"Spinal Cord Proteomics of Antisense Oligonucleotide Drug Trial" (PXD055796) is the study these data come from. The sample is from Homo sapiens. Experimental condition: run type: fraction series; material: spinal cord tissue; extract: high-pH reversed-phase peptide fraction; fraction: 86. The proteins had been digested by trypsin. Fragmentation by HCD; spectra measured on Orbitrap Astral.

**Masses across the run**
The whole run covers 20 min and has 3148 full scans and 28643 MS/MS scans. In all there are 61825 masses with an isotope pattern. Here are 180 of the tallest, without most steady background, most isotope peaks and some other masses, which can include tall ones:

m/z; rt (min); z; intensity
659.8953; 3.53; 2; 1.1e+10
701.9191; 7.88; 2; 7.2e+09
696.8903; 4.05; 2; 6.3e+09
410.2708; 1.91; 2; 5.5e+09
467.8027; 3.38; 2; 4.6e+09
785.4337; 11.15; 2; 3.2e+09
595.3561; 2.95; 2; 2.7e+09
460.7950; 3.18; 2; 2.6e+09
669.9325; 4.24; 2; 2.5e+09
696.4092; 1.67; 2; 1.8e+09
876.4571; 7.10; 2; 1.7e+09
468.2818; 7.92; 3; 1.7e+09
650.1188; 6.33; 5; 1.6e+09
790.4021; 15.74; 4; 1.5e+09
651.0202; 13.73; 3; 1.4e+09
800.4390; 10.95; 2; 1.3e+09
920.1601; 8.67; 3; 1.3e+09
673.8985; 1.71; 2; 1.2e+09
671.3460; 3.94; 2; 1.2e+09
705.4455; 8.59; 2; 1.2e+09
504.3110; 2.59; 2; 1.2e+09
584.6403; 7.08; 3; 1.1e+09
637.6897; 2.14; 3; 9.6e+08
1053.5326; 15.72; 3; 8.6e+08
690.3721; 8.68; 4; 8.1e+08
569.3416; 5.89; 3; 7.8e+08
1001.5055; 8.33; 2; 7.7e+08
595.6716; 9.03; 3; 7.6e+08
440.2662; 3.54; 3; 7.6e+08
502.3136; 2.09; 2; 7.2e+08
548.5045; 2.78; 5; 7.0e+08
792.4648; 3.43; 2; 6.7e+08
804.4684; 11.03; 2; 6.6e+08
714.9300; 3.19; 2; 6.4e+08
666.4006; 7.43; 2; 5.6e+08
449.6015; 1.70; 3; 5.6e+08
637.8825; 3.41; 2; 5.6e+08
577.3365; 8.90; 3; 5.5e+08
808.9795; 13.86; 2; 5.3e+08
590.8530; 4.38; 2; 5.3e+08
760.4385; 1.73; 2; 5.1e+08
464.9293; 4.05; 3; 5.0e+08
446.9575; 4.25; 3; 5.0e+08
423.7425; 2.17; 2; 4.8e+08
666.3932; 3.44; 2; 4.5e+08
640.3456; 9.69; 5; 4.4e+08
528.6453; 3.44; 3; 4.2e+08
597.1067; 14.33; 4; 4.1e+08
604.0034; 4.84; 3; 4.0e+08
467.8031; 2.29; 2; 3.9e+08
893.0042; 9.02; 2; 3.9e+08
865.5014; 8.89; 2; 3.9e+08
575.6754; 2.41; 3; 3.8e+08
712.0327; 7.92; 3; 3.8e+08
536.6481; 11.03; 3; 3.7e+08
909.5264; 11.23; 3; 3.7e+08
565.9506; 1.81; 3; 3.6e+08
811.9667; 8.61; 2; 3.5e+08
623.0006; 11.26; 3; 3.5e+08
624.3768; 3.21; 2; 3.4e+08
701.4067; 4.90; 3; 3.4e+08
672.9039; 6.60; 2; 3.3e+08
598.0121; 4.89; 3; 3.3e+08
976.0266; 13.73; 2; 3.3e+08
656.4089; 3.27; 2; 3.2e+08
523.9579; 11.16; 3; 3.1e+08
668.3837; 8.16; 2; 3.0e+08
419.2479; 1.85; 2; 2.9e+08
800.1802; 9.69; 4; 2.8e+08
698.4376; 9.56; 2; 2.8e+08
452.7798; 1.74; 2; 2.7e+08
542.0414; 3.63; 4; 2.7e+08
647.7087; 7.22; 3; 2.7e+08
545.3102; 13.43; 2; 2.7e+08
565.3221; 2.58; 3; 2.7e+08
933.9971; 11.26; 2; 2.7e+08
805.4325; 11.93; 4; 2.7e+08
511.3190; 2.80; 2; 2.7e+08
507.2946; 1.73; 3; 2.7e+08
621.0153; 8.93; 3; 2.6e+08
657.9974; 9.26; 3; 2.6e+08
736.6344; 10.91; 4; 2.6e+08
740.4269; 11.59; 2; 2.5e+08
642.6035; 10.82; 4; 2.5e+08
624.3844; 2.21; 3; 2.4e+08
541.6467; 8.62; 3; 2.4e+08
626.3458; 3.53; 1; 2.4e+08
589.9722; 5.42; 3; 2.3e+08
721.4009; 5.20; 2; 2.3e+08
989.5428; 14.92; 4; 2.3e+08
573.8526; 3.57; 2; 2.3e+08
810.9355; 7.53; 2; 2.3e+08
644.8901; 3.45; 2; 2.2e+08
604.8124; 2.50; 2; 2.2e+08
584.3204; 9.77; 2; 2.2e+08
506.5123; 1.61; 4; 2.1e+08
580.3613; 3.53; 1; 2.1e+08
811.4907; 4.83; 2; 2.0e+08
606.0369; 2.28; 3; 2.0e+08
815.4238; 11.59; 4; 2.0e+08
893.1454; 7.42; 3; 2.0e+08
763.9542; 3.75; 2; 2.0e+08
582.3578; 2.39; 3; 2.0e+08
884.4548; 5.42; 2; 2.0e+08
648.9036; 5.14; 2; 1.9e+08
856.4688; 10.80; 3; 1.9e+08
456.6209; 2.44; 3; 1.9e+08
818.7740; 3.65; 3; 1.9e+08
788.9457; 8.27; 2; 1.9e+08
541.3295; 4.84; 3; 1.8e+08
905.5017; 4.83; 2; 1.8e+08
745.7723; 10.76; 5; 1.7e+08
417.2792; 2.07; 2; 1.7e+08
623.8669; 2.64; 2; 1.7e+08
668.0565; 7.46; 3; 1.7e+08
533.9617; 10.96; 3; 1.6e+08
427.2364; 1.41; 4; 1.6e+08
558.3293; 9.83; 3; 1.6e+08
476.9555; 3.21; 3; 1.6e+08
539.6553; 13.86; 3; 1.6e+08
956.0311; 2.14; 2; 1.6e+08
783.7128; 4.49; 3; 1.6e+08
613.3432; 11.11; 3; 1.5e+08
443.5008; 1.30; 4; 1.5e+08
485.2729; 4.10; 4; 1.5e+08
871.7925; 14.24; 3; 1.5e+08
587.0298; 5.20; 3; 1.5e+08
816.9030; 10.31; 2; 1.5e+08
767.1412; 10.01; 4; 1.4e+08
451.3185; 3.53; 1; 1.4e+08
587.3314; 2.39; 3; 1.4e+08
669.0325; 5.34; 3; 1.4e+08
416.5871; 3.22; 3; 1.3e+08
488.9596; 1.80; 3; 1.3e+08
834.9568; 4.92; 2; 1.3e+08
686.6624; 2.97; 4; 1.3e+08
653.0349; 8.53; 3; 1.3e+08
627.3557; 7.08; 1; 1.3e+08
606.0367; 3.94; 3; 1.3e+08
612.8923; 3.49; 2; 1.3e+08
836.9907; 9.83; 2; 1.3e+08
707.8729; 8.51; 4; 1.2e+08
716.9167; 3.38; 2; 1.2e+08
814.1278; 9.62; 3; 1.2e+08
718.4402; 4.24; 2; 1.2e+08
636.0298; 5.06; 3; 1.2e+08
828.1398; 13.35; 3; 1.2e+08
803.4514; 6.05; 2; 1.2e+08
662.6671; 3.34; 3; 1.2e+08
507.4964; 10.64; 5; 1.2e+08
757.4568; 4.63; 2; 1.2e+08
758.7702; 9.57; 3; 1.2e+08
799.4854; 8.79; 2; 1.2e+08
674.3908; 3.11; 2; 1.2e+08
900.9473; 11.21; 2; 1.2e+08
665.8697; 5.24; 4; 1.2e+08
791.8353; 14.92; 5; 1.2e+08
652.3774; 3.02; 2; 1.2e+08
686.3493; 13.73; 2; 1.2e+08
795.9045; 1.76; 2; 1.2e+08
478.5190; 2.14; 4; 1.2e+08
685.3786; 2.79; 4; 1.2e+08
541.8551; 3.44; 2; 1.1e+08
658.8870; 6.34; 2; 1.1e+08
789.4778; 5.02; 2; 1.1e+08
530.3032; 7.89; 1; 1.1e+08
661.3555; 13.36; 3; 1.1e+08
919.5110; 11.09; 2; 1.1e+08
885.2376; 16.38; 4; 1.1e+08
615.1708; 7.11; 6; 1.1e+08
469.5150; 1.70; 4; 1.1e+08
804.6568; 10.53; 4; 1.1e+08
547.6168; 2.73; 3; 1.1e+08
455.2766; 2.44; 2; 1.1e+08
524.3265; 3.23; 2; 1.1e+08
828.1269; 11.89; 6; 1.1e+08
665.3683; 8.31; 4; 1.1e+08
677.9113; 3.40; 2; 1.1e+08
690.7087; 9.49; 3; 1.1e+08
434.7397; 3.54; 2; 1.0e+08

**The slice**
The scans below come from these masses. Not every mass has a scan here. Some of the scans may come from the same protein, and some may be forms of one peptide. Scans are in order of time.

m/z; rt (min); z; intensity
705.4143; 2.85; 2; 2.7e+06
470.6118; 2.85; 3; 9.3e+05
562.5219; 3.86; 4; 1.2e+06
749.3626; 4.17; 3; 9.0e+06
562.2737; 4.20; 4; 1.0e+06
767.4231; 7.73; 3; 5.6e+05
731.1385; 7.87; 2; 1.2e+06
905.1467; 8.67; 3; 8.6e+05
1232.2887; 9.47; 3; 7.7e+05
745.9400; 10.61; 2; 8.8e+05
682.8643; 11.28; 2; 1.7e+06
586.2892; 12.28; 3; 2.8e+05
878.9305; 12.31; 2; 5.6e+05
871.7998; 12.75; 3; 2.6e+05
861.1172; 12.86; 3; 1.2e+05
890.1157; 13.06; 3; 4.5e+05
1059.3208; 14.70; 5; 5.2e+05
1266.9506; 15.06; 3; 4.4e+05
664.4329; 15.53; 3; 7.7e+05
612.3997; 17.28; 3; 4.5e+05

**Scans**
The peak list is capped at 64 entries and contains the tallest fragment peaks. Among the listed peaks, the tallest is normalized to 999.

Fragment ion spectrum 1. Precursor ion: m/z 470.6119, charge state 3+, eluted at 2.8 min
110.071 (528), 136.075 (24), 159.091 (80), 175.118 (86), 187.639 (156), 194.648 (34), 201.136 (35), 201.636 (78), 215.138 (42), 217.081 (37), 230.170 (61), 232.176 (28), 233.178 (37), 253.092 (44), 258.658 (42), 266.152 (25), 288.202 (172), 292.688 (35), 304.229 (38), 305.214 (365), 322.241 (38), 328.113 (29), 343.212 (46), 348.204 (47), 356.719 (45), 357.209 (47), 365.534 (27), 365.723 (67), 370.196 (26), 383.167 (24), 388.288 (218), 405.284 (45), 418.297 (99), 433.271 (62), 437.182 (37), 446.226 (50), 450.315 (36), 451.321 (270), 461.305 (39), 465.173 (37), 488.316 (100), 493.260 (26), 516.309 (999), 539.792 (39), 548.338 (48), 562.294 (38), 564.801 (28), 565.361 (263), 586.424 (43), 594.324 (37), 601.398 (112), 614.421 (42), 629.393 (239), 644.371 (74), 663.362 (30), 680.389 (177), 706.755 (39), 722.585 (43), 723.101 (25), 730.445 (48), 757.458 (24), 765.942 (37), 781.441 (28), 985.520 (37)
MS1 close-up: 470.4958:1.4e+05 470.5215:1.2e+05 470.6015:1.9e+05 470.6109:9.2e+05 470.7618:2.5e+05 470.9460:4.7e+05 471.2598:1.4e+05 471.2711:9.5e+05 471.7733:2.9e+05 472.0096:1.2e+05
Interpreted peaks:
mz,ion
305.214,cleaved tag
451.321,y1+
488.316,a2+
516.309,b2+
548.338,y2-NH3+
565.361,y2+
601.398,a3+
629.393,b3+
663.362,y3-NH3+
680.389,y3+
730.445,b4+
781.441,y4+
Putative peptide: [TMTpro]-PNITDNK[TMTpro] (confidence 99%)
Protein: Filamin-C (FLNC, Q14315)

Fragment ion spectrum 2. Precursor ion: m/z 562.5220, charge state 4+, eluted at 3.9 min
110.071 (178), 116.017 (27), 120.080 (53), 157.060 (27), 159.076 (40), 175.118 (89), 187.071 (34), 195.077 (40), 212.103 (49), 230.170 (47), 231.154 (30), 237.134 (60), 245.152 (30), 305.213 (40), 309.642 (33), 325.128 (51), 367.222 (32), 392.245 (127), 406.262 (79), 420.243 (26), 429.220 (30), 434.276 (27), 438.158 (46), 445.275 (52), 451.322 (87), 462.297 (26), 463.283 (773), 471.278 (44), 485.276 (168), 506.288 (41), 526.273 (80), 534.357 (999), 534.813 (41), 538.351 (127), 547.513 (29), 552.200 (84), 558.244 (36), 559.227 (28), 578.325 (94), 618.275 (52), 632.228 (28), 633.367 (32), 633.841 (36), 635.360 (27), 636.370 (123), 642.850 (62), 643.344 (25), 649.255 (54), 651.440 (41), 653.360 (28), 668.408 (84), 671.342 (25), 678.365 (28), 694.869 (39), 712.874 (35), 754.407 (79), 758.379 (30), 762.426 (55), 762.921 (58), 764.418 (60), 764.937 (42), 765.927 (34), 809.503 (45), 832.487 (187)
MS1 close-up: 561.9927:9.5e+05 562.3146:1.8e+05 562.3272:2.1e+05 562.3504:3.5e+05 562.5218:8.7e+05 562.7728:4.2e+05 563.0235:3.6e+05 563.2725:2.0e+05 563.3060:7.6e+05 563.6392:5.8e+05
Interpreted peaks:
mz,ion
110.071,imm H
120.080,imm F
175.118,y1+
305.213,cleaved tag
309.642,y5++
392.245,b1+
438.158,y7-NH3++
485.276,b6++
534.813,b7++
578.325,b8++
618.275,y5+
633.841,b9-H2O++
636.370,b3+
642.850,b9++
678.365,b10++
758.379,b11++
832.487,b5+
Putative peptide: [TMTpro]-SPFPVHVSEAC[Carbamidomethyl]NPN[Deamidated]AC[Carbamidomethyl]R (confidence 65%) or [TMTpro]-SPFPVHVSEAC[Carbamidomethyl]NPNAC[Carbamidomethyl]R via the M+1 peak (confidence 25%)
Protein: Filamin-C (FLNC, Q14315)

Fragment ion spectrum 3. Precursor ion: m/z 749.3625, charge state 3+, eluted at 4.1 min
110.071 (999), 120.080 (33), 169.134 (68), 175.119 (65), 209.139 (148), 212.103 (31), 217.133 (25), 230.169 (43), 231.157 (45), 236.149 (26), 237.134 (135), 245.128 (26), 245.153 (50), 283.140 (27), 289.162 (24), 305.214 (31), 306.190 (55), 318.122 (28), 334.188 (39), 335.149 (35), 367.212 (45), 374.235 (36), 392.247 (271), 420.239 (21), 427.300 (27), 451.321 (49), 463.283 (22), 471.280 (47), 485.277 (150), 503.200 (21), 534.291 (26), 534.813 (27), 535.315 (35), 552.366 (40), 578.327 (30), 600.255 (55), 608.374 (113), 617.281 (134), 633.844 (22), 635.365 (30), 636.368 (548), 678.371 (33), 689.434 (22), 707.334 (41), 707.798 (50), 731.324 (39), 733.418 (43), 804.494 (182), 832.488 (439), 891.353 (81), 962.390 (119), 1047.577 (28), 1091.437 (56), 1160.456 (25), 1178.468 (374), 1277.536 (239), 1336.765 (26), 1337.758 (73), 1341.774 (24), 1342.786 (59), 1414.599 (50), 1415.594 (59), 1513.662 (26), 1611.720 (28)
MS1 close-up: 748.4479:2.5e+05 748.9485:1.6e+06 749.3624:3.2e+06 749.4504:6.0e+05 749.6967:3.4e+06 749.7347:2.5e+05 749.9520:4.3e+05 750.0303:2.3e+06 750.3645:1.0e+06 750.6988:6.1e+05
Interpreted peaks:
mz,ion
110.071,imm H
120.080,imm F
175.119,y1+
209.139,int. VH-CO
212.103,int. NP
217.133,int. PF-CO
237.134,int. VH
245.128,int. PF
283.140,int. PNA
305.214,cleaved tag
318.122,y2-NH3+
334.188,int. PVH
335.149,y2+
392.247,b1+
485.277,b6++
503.200,y4-NH3+
534.813,b7++
535.315,b7++ isotope
578.327,b8++
600.255,y5-NH3+
608.374,a3+
617.281,y5+
633.844,b9-H2O++
636.368,b3+
678.371,b10++
707.798,y12++
731.324,y6+
733.418,b4+
804.494,a5+
832.488,b5+
891.353,y7+
962.390,y8+
1091.437,y9+
1160.456,y10-H2O+
1178.468,y10+
1277.536,y11+
1414.599,y12+
1415.594,y12+ isotope
1513.662,y13+
Putative peptide: [TMTpro]-SPFPVHVSEAC[Carbamidomethyl]NPNAC[Carbamidomethyl]R (confidence 99%)
Protein: Filamin-C (FLNC, Q14315)

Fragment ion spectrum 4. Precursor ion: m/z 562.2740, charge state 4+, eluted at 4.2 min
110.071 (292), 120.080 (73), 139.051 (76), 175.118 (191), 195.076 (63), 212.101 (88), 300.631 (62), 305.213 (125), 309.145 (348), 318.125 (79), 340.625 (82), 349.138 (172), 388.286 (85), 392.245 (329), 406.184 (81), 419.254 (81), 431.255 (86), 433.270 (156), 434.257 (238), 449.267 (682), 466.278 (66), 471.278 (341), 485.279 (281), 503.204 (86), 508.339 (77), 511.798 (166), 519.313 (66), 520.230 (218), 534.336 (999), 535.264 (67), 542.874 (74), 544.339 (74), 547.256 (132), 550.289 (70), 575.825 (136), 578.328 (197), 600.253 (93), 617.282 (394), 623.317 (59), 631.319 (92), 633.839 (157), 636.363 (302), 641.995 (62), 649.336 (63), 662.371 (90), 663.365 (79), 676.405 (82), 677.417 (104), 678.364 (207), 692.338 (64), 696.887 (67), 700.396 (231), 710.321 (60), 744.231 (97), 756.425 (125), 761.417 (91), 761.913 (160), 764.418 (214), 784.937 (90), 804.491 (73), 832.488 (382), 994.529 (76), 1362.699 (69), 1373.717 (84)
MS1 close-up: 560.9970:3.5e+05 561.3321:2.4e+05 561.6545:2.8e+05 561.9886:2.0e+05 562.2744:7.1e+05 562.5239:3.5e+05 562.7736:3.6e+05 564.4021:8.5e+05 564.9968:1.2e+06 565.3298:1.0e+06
Same neutral mass as scan 3, in a different charge state and at about the same time. Shared peaks include that scan's b1+, b3+, b5+, b6++, b8++, b10++, y1+ and y5+.
Interpreted peaks:
mz,ion
110.071,imm H
120.080,imm F
175.118,y1+
300.631,y5-NH3++
305.213,cleaved tag
309.145,y5++
318.125,y2-NH3+
392.245,b1+
406.184,y3+
485.279,b6++
503.204,y4-NH3+
520.230,y4+
578.328,b8++
600.253,y5-NH3+
617.282,y5+
633.839,b9-H2O++
636.363,b3+
678.364,b10++
804.491,a5+
832.488,b5+
Putative peptide: [TMTpro]-SPFPVHVSEAC[Carbamidomethyl]NPNAC[Carbamidomethyl]R (confidence 99%)
Protein: Filamin-C (FLNC, Q14315)

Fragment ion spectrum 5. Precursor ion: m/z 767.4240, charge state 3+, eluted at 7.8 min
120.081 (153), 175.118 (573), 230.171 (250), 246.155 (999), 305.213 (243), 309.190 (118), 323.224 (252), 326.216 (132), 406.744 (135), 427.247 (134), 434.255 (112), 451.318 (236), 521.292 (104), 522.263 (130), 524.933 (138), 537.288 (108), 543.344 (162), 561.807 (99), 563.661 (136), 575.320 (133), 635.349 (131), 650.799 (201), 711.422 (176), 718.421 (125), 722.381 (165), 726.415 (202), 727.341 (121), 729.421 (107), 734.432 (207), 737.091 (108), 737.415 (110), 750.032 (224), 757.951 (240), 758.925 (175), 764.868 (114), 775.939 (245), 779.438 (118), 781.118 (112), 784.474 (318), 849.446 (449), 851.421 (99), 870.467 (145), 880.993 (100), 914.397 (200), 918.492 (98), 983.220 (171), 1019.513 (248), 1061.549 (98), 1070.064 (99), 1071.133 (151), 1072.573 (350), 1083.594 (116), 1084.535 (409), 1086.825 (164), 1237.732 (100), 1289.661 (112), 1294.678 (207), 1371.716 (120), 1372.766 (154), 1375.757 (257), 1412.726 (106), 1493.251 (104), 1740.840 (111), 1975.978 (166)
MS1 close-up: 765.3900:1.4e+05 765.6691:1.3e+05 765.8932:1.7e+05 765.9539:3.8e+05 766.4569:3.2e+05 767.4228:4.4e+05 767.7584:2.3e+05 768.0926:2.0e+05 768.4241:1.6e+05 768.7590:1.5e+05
Interpreted peaks:
mz,ion
120.081,imm F
175.118,y1+
246.155,y2+
305.213,cleaved tag
522.263,b2+
575.320,y5+
635.349,b3+
722.381,y6+
726.415,y10++
849.446,b5+
851.421,y7+
880.993,y13-H2O++
1019.513,y9+
Putative peptide: [TMTpro]-GC[Carbamidomethyl]IVDK[TMTpro]PAEFTIDAR (confidence 99%)
Protein: Filamin-C (FLNC, Q14315)

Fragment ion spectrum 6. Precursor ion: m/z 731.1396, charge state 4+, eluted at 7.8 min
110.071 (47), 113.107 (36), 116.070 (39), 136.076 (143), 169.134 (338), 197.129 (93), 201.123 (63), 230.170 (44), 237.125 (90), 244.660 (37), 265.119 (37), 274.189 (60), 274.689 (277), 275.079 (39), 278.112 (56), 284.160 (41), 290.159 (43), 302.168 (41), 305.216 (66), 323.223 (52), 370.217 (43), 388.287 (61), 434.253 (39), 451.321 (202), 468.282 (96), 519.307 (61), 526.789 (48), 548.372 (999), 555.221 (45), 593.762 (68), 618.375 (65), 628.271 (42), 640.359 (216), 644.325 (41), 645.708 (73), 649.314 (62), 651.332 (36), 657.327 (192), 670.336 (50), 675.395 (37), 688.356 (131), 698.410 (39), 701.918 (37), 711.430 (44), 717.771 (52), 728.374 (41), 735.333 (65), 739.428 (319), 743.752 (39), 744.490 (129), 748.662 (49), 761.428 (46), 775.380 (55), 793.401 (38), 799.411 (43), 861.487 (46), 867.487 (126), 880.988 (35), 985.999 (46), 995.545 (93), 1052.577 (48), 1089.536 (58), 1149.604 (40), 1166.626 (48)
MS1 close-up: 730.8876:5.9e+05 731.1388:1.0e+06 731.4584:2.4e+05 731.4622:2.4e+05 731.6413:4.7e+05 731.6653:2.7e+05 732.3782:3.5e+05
Interpreted peaks:
mz,ion
136.076,imm Y
169.134,int. PV-CO
197.129,int. PV
201.123,int. VT
237.125,int. TY-CO
265.119,int. TY
274.689,y2++
278.112,int. YGG
284.160,int. TVT-H2O
302.168,int. TVT
305.216,cleaved tag
451.321,y1+
468.282,b1+
548.372,y2+
640.359,b3+
711.430,a4+
739.428,b4+
744.490,y4+
867.487,b5+
995.545,b6+
1052.577,b7+
1166.626,b8+
Putative peptide: [TMTpro]-YTAVQQGNM[Oxidation]AVTVTYGGDPVPK[TMTpro] via the M+1 peak (confidence 90%)
Protein: Filamin-C (FLNC, Q14315)

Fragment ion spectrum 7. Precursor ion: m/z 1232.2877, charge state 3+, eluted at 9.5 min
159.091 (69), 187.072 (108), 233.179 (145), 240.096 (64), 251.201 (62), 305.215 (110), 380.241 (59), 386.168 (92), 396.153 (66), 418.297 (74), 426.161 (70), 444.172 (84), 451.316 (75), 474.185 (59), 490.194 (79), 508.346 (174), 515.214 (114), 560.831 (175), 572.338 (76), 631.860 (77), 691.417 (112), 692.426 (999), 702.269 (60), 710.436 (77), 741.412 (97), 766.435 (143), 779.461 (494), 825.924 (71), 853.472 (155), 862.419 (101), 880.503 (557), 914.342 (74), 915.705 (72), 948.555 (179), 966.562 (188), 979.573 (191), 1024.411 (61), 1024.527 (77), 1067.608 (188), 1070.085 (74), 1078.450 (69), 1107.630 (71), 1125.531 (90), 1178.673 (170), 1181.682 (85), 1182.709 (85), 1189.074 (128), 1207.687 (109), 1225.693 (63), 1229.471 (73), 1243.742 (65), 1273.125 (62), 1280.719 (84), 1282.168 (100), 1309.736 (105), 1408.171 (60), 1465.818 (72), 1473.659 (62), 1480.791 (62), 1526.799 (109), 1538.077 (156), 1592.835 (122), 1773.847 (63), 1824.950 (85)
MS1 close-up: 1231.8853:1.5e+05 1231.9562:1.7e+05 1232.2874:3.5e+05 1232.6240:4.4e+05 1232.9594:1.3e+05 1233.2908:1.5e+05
Interpreted peaks:
mz,ion
187.072,int. EG
305.215,cleaved tag
418.297,b1+
444.172,int. QQ[Deamidated]EG
451.316,y1+
508.346,y2+
631.860,y10-NH3++
691.417,b4-H2O+
692.426,y4+
766.435,b5+
779.461,y5+
853.472,b6+
862.419,y14-NH3++
880.503,y6+
948.555,b7-H2O+
966.562,b7+
979.573,y7+
1067.608,b8+
1107.630,y8+
1178.673,y9+
1480.791,b11+
1592.835,b12-NH3+
Putative peptide: [TMTpro]-LGSFGSITRQQ[Deamidated]EGEASSQDMTAQVTSPSGK[TMTpro] via the M+1 peak (confidence 40%) or [TMTpro]-LGSFGSITRQ[Deamidated]QEGEASSQDMTAQVTSPSGK[TMTpro] via the M+1 peak (confidence 35%) or [TMTpro]-LGSFGSITRQQEGEASSQ[Deamidated]DMTAQVTSPSGK[TMTpro] via the M+1 peak (confidence 15%)
Protein: Filamin-C (FLNC, Q14315)

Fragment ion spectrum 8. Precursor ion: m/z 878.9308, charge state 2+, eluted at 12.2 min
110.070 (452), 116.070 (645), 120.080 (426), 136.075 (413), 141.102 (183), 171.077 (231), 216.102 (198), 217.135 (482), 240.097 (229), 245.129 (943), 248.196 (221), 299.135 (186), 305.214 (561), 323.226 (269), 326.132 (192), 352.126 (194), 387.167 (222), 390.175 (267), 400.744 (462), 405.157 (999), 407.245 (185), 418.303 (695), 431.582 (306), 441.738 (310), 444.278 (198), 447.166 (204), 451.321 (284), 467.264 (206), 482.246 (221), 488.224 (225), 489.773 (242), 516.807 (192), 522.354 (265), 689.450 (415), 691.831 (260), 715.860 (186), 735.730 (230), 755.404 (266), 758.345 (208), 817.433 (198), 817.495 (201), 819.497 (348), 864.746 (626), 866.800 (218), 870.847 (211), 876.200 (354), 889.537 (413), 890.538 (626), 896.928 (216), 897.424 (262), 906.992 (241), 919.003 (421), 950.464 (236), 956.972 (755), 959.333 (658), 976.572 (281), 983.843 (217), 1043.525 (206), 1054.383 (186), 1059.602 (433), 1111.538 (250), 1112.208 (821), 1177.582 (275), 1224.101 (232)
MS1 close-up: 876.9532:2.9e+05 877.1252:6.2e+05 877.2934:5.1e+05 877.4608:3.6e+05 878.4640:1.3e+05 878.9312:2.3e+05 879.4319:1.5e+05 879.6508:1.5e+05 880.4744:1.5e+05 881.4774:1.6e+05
Interpreted peaks:
mz,ion
116.070,y1+
120.080,imm F
245.129,y2-H2O+
305.214,cleaved tag
418.303,b1+
689.450,b4+
889.537,b6+
976.572,b7+
1059.602,b8-H2O+
Putative peptide: [TMTpro]-LLGTEASTC[Carbamidomethyl]C[Carbamidomethyl]PFP (confidence 90%)
Protein: L-fucose kinase (FCSK, Q8N0W3)

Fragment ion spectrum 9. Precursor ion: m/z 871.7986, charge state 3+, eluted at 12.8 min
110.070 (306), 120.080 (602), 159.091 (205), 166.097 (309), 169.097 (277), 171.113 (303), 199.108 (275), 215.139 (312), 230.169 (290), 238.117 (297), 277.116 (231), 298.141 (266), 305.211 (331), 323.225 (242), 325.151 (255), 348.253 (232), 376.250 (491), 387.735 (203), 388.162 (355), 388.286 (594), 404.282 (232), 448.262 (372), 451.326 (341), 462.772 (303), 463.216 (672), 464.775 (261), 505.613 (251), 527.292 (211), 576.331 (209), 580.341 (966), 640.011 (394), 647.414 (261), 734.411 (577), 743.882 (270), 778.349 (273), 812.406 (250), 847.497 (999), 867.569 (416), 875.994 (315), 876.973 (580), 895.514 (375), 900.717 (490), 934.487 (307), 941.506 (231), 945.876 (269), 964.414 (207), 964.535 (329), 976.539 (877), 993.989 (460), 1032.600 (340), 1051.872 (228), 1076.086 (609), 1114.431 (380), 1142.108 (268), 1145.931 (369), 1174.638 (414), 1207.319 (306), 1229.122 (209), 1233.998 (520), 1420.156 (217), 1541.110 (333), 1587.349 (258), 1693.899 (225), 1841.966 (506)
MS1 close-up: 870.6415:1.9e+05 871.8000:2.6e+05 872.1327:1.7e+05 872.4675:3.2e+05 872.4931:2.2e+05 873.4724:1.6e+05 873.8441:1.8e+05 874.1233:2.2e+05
Interpreted peaks:
mz,ion
120.080,imm F
277.116,y2-H2O+
298.141,int. PAE
305.211,cleaved tag
348.253,a1+
376.250,b1+
448.262,y5++
463.216,y4+
580.341,b3+
734.411,b5+
847.497,b6+
895.514,y5+
976.539,b7+
1076.086,b15++
1174.638,b9+
Putative peptide: [TMTpro]-AFGPGLEPTGC[Carbamidomethyl]IVDK[TMTpro]PAEF (confidence 90%)
Protein: Filamin-C (FLNC, Q14315)

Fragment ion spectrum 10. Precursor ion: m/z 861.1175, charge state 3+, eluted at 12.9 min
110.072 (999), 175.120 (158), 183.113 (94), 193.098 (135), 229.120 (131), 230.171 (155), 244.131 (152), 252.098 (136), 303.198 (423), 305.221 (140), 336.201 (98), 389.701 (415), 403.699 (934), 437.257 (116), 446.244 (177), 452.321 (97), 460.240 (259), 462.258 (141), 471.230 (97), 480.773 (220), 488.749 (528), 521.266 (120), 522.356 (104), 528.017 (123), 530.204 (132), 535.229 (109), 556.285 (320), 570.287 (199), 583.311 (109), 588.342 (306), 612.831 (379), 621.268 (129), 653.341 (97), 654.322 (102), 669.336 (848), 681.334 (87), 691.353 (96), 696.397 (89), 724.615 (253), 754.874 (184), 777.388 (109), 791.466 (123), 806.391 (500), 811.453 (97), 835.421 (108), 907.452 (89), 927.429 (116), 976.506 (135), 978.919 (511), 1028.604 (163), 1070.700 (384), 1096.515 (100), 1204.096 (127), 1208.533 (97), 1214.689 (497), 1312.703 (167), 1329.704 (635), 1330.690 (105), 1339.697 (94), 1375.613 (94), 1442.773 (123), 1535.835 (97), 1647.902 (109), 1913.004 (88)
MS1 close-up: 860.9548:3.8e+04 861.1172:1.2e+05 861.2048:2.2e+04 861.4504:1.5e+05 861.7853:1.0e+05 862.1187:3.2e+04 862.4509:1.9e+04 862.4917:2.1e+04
Interpreted peaks:
mz,ion
110.072,imm H
175.120,y1+
229.120,int. LD
244.131,int. VSG
403.699,b4++
437.257,a1+
460.240,b5++
471.230,int. HLGY
488.749,b6++
570.287,b7++
588.342,y6+
669.336,b3+
777.388,b11++
806.391,b4+
976.506,b6+
1028.604,y10+
1204.096,b20++
1214.689,y12+
1329.704,y13+
1442.773,y14+
1913.004,y18+
Putative peptide: [TMTpro]-C[Carbamidomethyl]GFHLGYLDGEVELVSGVVAR (confidence 99%)
Protein: Synaptic vesicle membrane protein VAT-1 homolog (VAT1, Q99536)

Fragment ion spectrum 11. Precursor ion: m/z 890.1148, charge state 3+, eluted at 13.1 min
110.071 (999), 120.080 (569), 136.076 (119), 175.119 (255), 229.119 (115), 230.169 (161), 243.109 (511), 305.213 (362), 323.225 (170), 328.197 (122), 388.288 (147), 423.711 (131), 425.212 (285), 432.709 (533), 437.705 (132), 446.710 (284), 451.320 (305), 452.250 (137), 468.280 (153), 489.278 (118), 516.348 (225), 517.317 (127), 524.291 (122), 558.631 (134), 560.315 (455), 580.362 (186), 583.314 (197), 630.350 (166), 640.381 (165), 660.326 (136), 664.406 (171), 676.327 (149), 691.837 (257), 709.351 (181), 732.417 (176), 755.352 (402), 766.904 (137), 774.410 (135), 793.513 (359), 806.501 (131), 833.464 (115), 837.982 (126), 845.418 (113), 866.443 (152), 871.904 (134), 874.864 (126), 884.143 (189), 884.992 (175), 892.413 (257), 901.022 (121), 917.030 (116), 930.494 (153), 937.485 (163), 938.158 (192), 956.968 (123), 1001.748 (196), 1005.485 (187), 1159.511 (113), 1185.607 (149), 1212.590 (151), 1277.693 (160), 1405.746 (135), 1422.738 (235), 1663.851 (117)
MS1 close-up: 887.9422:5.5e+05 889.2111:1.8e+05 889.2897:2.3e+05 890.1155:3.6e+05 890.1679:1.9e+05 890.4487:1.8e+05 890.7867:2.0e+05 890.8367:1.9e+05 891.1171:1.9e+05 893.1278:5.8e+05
Interpreted peaks:
mz,ion
110.071,imm H
120.080,imm F
136.076,imm Y
175.119,y1+
305.213,cleaved tag
437.705,b5-H2O++
446.710,b5++
452.250,int. PGSPL
468.280,b1+
489.278,y4+
560.315,y5+
755.352,b4+
774.410,y7+
866.443,b13++
892.413,b5+
937.485,y8+
1005.485,b6+
1212.590,y10+
1422.738,y12+
1663.851,y15+
Putative peptide: [TMTpro]-YDGN[Deamidated]HIPGSPLQFYVDAINSR (confidence 98%)
Protein: Filamin-C (FLNC, Q14315)

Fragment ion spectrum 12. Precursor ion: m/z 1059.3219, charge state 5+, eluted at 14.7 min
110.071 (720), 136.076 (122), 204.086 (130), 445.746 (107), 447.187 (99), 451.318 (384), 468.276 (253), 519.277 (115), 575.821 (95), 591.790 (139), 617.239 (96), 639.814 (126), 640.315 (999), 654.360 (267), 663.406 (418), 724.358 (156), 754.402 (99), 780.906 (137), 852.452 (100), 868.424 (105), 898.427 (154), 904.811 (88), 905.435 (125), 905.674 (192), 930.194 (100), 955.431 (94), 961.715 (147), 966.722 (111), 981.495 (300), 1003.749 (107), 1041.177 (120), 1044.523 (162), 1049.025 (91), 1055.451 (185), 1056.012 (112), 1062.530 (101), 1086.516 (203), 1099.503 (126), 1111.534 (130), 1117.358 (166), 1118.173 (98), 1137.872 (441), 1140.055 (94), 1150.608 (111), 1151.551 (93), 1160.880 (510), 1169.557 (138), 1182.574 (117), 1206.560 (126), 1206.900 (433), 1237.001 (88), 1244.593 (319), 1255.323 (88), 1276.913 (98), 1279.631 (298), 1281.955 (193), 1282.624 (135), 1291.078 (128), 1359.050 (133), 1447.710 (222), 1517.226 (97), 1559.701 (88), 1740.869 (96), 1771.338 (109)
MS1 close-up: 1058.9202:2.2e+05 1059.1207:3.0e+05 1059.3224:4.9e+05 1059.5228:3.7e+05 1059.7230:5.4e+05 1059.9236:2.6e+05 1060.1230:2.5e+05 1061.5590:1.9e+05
Interpreted peaks:
mz,ion
110.071,imm H
136.076,imm Y
447.187,int. PGEY
451.318,y1+
468.276,b1+
591.790,y7++
617.239,int. PPDC[Carbamidomethyl]F
640.315,y8++
654.360,b2+
663.406,y3+
724.358,y10++
780.906,y11++
852.452,b4+
981.495,b5+
1099.503,b25+++
1111.534,b16++
1160.880,b27+++
1182.574,y7+
1206.560,b28+++
1206.900,b28+++ isotope
1279.631,y8+
1281.955,b30+++
1291.078,b19++
1447.710,y10+
Putative peptide: [TMTpro]-YWPTEPGEYAVHVIC[Carbamidomethyl]DDEDIRDSPFIAHILPAPPDC[Carbamidomethyl]FPDK[TMTpro] via the M+2 peak (confidence 90%)
Protein: Filamin-C (FLNC, Q14315)

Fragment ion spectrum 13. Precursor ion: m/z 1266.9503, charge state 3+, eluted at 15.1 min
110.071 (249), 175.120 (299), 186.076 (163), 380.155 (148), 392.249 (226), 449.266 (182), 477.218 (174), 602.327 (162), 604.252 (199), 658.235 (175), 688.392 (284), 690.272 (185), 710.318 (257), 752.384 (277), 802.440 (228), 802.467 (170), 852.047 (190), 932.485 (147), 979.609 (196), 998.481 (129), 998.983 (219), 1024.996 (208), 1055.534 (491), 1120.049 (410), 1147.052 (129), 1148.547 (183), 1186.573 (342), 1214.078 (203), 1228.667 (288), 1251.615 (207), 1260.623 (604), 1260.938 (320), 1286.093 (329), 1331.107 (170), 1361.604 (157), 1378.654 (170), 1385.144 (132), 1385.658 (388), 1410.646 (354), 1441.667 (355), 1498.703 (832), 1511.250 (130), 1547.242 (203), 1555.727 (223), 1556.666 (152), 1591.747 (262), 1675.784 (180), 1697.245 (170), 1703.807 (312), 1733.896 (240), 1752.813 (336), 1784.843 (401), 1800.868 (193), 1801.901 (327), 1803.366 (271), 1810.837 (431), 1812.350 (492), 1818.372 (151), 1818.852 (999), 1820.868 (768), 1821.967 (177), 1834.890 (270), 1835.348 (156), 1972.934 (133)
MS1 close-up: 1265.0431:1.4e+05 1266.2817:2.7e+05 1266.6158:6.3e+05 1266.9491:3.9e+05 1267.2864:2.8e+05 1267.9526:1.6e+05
Interpreted peaks:
mz,ion
175.120,y1+
392.249,b1+
449.266,b2+
688.392,b5+
802.440,b6+
998.481,b15++
998.983,b15++ isotope
1148.547,y21++
1260.623,prec-NH3+++
1385.144,y24++
1441.667,b24++
1547.242,b26-NH3++
1555.727,b26++
1784.843,y17-NH3+
1801.901,y17+
1803.366,b31-NH3++
Putative peptide: [TMTpro]-SGPAANPEWMRPFSYLEC[Carbamidomethyl]GDLAAGVEALAQER via the M+2 peak (confidence 70%)
Protein: L-fucose kinase (FCSK, Q8N0W3), if the peptide is right

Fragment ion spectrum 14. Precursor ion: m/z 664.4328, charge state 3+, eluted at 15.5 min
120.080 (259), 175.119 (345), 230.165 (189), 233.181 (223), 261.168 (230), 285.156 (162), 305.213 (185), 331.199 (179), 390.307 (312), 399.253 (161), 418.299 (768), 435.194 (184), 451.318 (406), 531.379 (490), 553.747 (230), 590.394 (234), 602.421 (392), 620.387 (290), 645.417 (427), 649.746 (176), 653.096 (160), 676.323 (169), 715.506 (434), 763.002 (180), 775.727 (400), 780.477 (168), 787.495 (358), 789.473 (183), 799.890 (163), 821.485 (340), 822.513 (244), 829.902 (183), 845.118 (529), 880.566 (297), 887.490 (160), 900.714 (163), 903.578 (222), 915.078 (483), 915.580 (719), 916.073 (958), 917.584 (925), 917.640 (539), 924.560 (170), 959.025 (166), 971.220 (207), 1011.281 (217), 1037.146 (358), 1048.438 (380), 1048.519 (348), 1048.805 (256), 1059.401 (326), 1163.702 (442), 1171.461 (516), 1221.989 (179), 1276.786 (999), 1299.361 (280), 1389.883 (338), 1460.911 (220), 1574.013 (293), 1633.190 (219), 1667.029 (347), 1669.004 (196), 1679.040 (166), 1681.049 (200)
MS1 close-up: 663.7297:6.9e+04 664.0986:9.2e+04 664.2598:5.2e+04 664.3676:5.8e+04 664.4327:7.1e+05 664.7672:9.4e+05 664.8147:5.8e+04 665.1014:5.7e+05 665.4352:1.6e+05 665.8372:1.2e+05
Interpreted peaks:
mz,ion
175.119,y1+
305.213,cleaved tag
390.307,a1+
418.299,b1+
531.379,b2+
590.394,y2-NH3+
602.421,b3+
715.506,b4+
787.495,y11++
822.513,y4+
917.584,y5-H2O+
1163.702,y7+
1276.786,y8+
1389.883,y9+
1460.911,y10+
1574.013,y11+
Putative peptide: [TMTpro]-LIALLEVLSQK[TMTpro]R (confidence 99%)
Protein: Filamin-C (FLNC, Q14315) (or a close relative)

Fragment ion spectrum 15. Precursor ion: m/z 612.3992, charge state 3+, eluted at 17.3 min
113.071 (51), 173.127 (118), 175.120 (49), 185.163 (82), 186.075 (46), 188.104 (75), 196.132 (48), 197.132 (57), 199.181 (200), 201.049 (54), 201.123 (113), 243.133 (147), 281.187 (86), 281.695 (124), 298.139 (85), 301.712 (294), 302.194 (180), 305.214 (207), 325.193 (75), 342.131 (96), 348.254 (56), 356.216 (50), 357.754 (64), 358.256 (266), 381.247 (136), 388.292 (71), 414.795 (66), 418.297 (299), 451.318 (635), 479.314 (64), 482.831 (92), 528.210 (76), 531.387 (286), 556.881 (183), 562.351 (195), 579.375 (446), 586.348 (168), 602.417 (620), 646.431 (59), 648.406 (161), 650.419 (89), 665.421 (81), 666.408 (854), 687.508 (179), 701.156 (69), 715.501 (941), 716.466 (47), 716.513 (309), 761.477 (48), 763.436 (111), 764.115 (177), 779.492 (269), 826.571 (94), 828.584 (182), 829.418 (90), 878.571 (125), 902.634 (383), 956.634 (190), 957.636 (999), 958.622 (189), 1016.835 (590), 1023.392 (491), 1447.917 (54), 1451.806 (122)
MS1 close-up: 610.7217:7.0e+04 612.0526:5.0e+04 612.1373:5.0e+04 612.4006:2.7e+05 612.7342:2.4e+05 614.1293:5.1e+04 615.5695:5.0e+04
Relative to scan 14, the neutral mass is about 156.10 Da lighter. Shared peaks include scan 14's b1+, b3+ and b4+. Moved by the same mass: that scan's y4+ to 666.408 (y3+ here).
Interpreted peaks:
mz,ion
173.127,int. LS-CO
201.123,int. LS
243.133,int. LE
305.214,cleaved tag
325.193,y3-NH3++
356.216,int. LLE
381.247,y4-H2O++
418.297,b1+
451.318,y1+
562.351,y2-NH3+
579.375,y2+
602.417,b3+
666.408,y3+
687.508,a4+
715.501,b4+
761.477,y4-H2O+
779.492,y4+
828.584,b5+
Putative peptide: [TMTpro]-LIALLEVLSQK[TMTpro] (confidence 99%)
Protein: Filamin-C (FLNC, Q14315) (or a close relative)

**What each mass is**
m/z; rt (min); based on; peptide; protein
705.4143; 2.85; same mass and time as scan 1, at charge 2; [TMTpro]-PNITDNK[TMTpro]; FLNC
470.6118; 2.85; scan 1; [TMTpro]-PNITDNK[TMTpro]; FLNC
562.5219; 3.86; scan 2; [TMTpro]-SPFPVHVSEAC[Carbamidomethyl]NPN[Deamidated]AC[Carbamidomethyl]R (uncertain); FLNC
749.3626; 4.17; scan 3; [TMTpro]-SPFPVHVSEAC[Carbamidomethyl]NPNAC[Carbamidomethyl]R; FLNC
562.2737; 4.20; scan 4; [TMTpro]-SPFPVHVSEAC[Carbamidomethyl]NPNAC[Carbamidomethyl]R; FLNC
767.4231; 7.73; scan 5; [TMTpro]-GC[Carbamidomethyl]IVDK[TMTpro]PAEFTIDAR; FLNC
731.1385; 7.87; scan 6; [TMTpro]-YTAVQQGNM[Oxidation]AVTVTYGGDPVPK[TMTpro] via the M+1 peak; FLNC
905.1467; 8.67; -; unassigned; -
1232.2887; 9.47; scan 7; [TMTpro]-LGSFGSITRQQ[Deamidated]EGEASSQDMTAQVTSPSGK[TMTpro] via the M+1 peak (uncertain); FLNC
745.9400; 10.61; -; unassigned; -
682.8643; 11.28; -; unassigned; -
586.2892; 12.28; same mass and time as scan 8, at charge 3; [TMTpro]-LLGTEASTC[Carbamidomethyl]C[Carbamidomethyl]PFP; FCSK
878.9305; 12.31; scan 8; [TMTpro]-LLGTEASTC[Carbamidomethyl]C[Carbamidomethyl]PFP; FCSK
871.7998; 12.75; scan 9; [TMTpro]-AFGPGLEPTGC[Carbamidomethyl]IVDK[TMTpro]PAEF; FLNC
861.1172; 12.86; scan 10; [TMTpro]-C[Carbamidomethyl]GFHLGYLDGEVELVSGVVAR; VAT1
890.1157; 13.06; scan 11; [TMTpro]-YDGN[Deamidated]HIPGSPLQFYVDAINSR; FLNC
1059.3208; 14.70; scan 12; [TMTpro]-YWPTEPGEYAVHVIC[Carbamidomethyl]DDEDIRDSPFIAHILPAPPDC[Carbamidomethyl]FPDK[TMTpro] via the M+2 peak; FLNC
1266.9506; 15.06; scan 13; [TMTpro]-SGPAANPEWMRPFSYLEC[Carbamidomethyl]GDLAAGVEALAQER via the M+2 peak (uncertain); FCSK, if the peptide is right
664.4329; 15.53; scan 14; [TMTpro]-LIALLEVLSQK[TMTpro]R; FLNC (or a close relative)
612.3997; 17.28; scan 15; [TMTpro]-LIALLEVLSQK[TMTpro]; FLNC (or a close relative)

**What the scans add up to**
- Scans 1, 2, 3, 4, 5, 6, 7, 9, 11, 12, 14 and 15: 10 peptides of Filamin-C (FLNC, Q14315). These scans cover residues 70-81, 462-478, 630-669, 672-695, 932-953, 1812-1818, 1840-1860 and 2231-2260 of its 2725 residues. 2 of the peptides could also come from a close relative.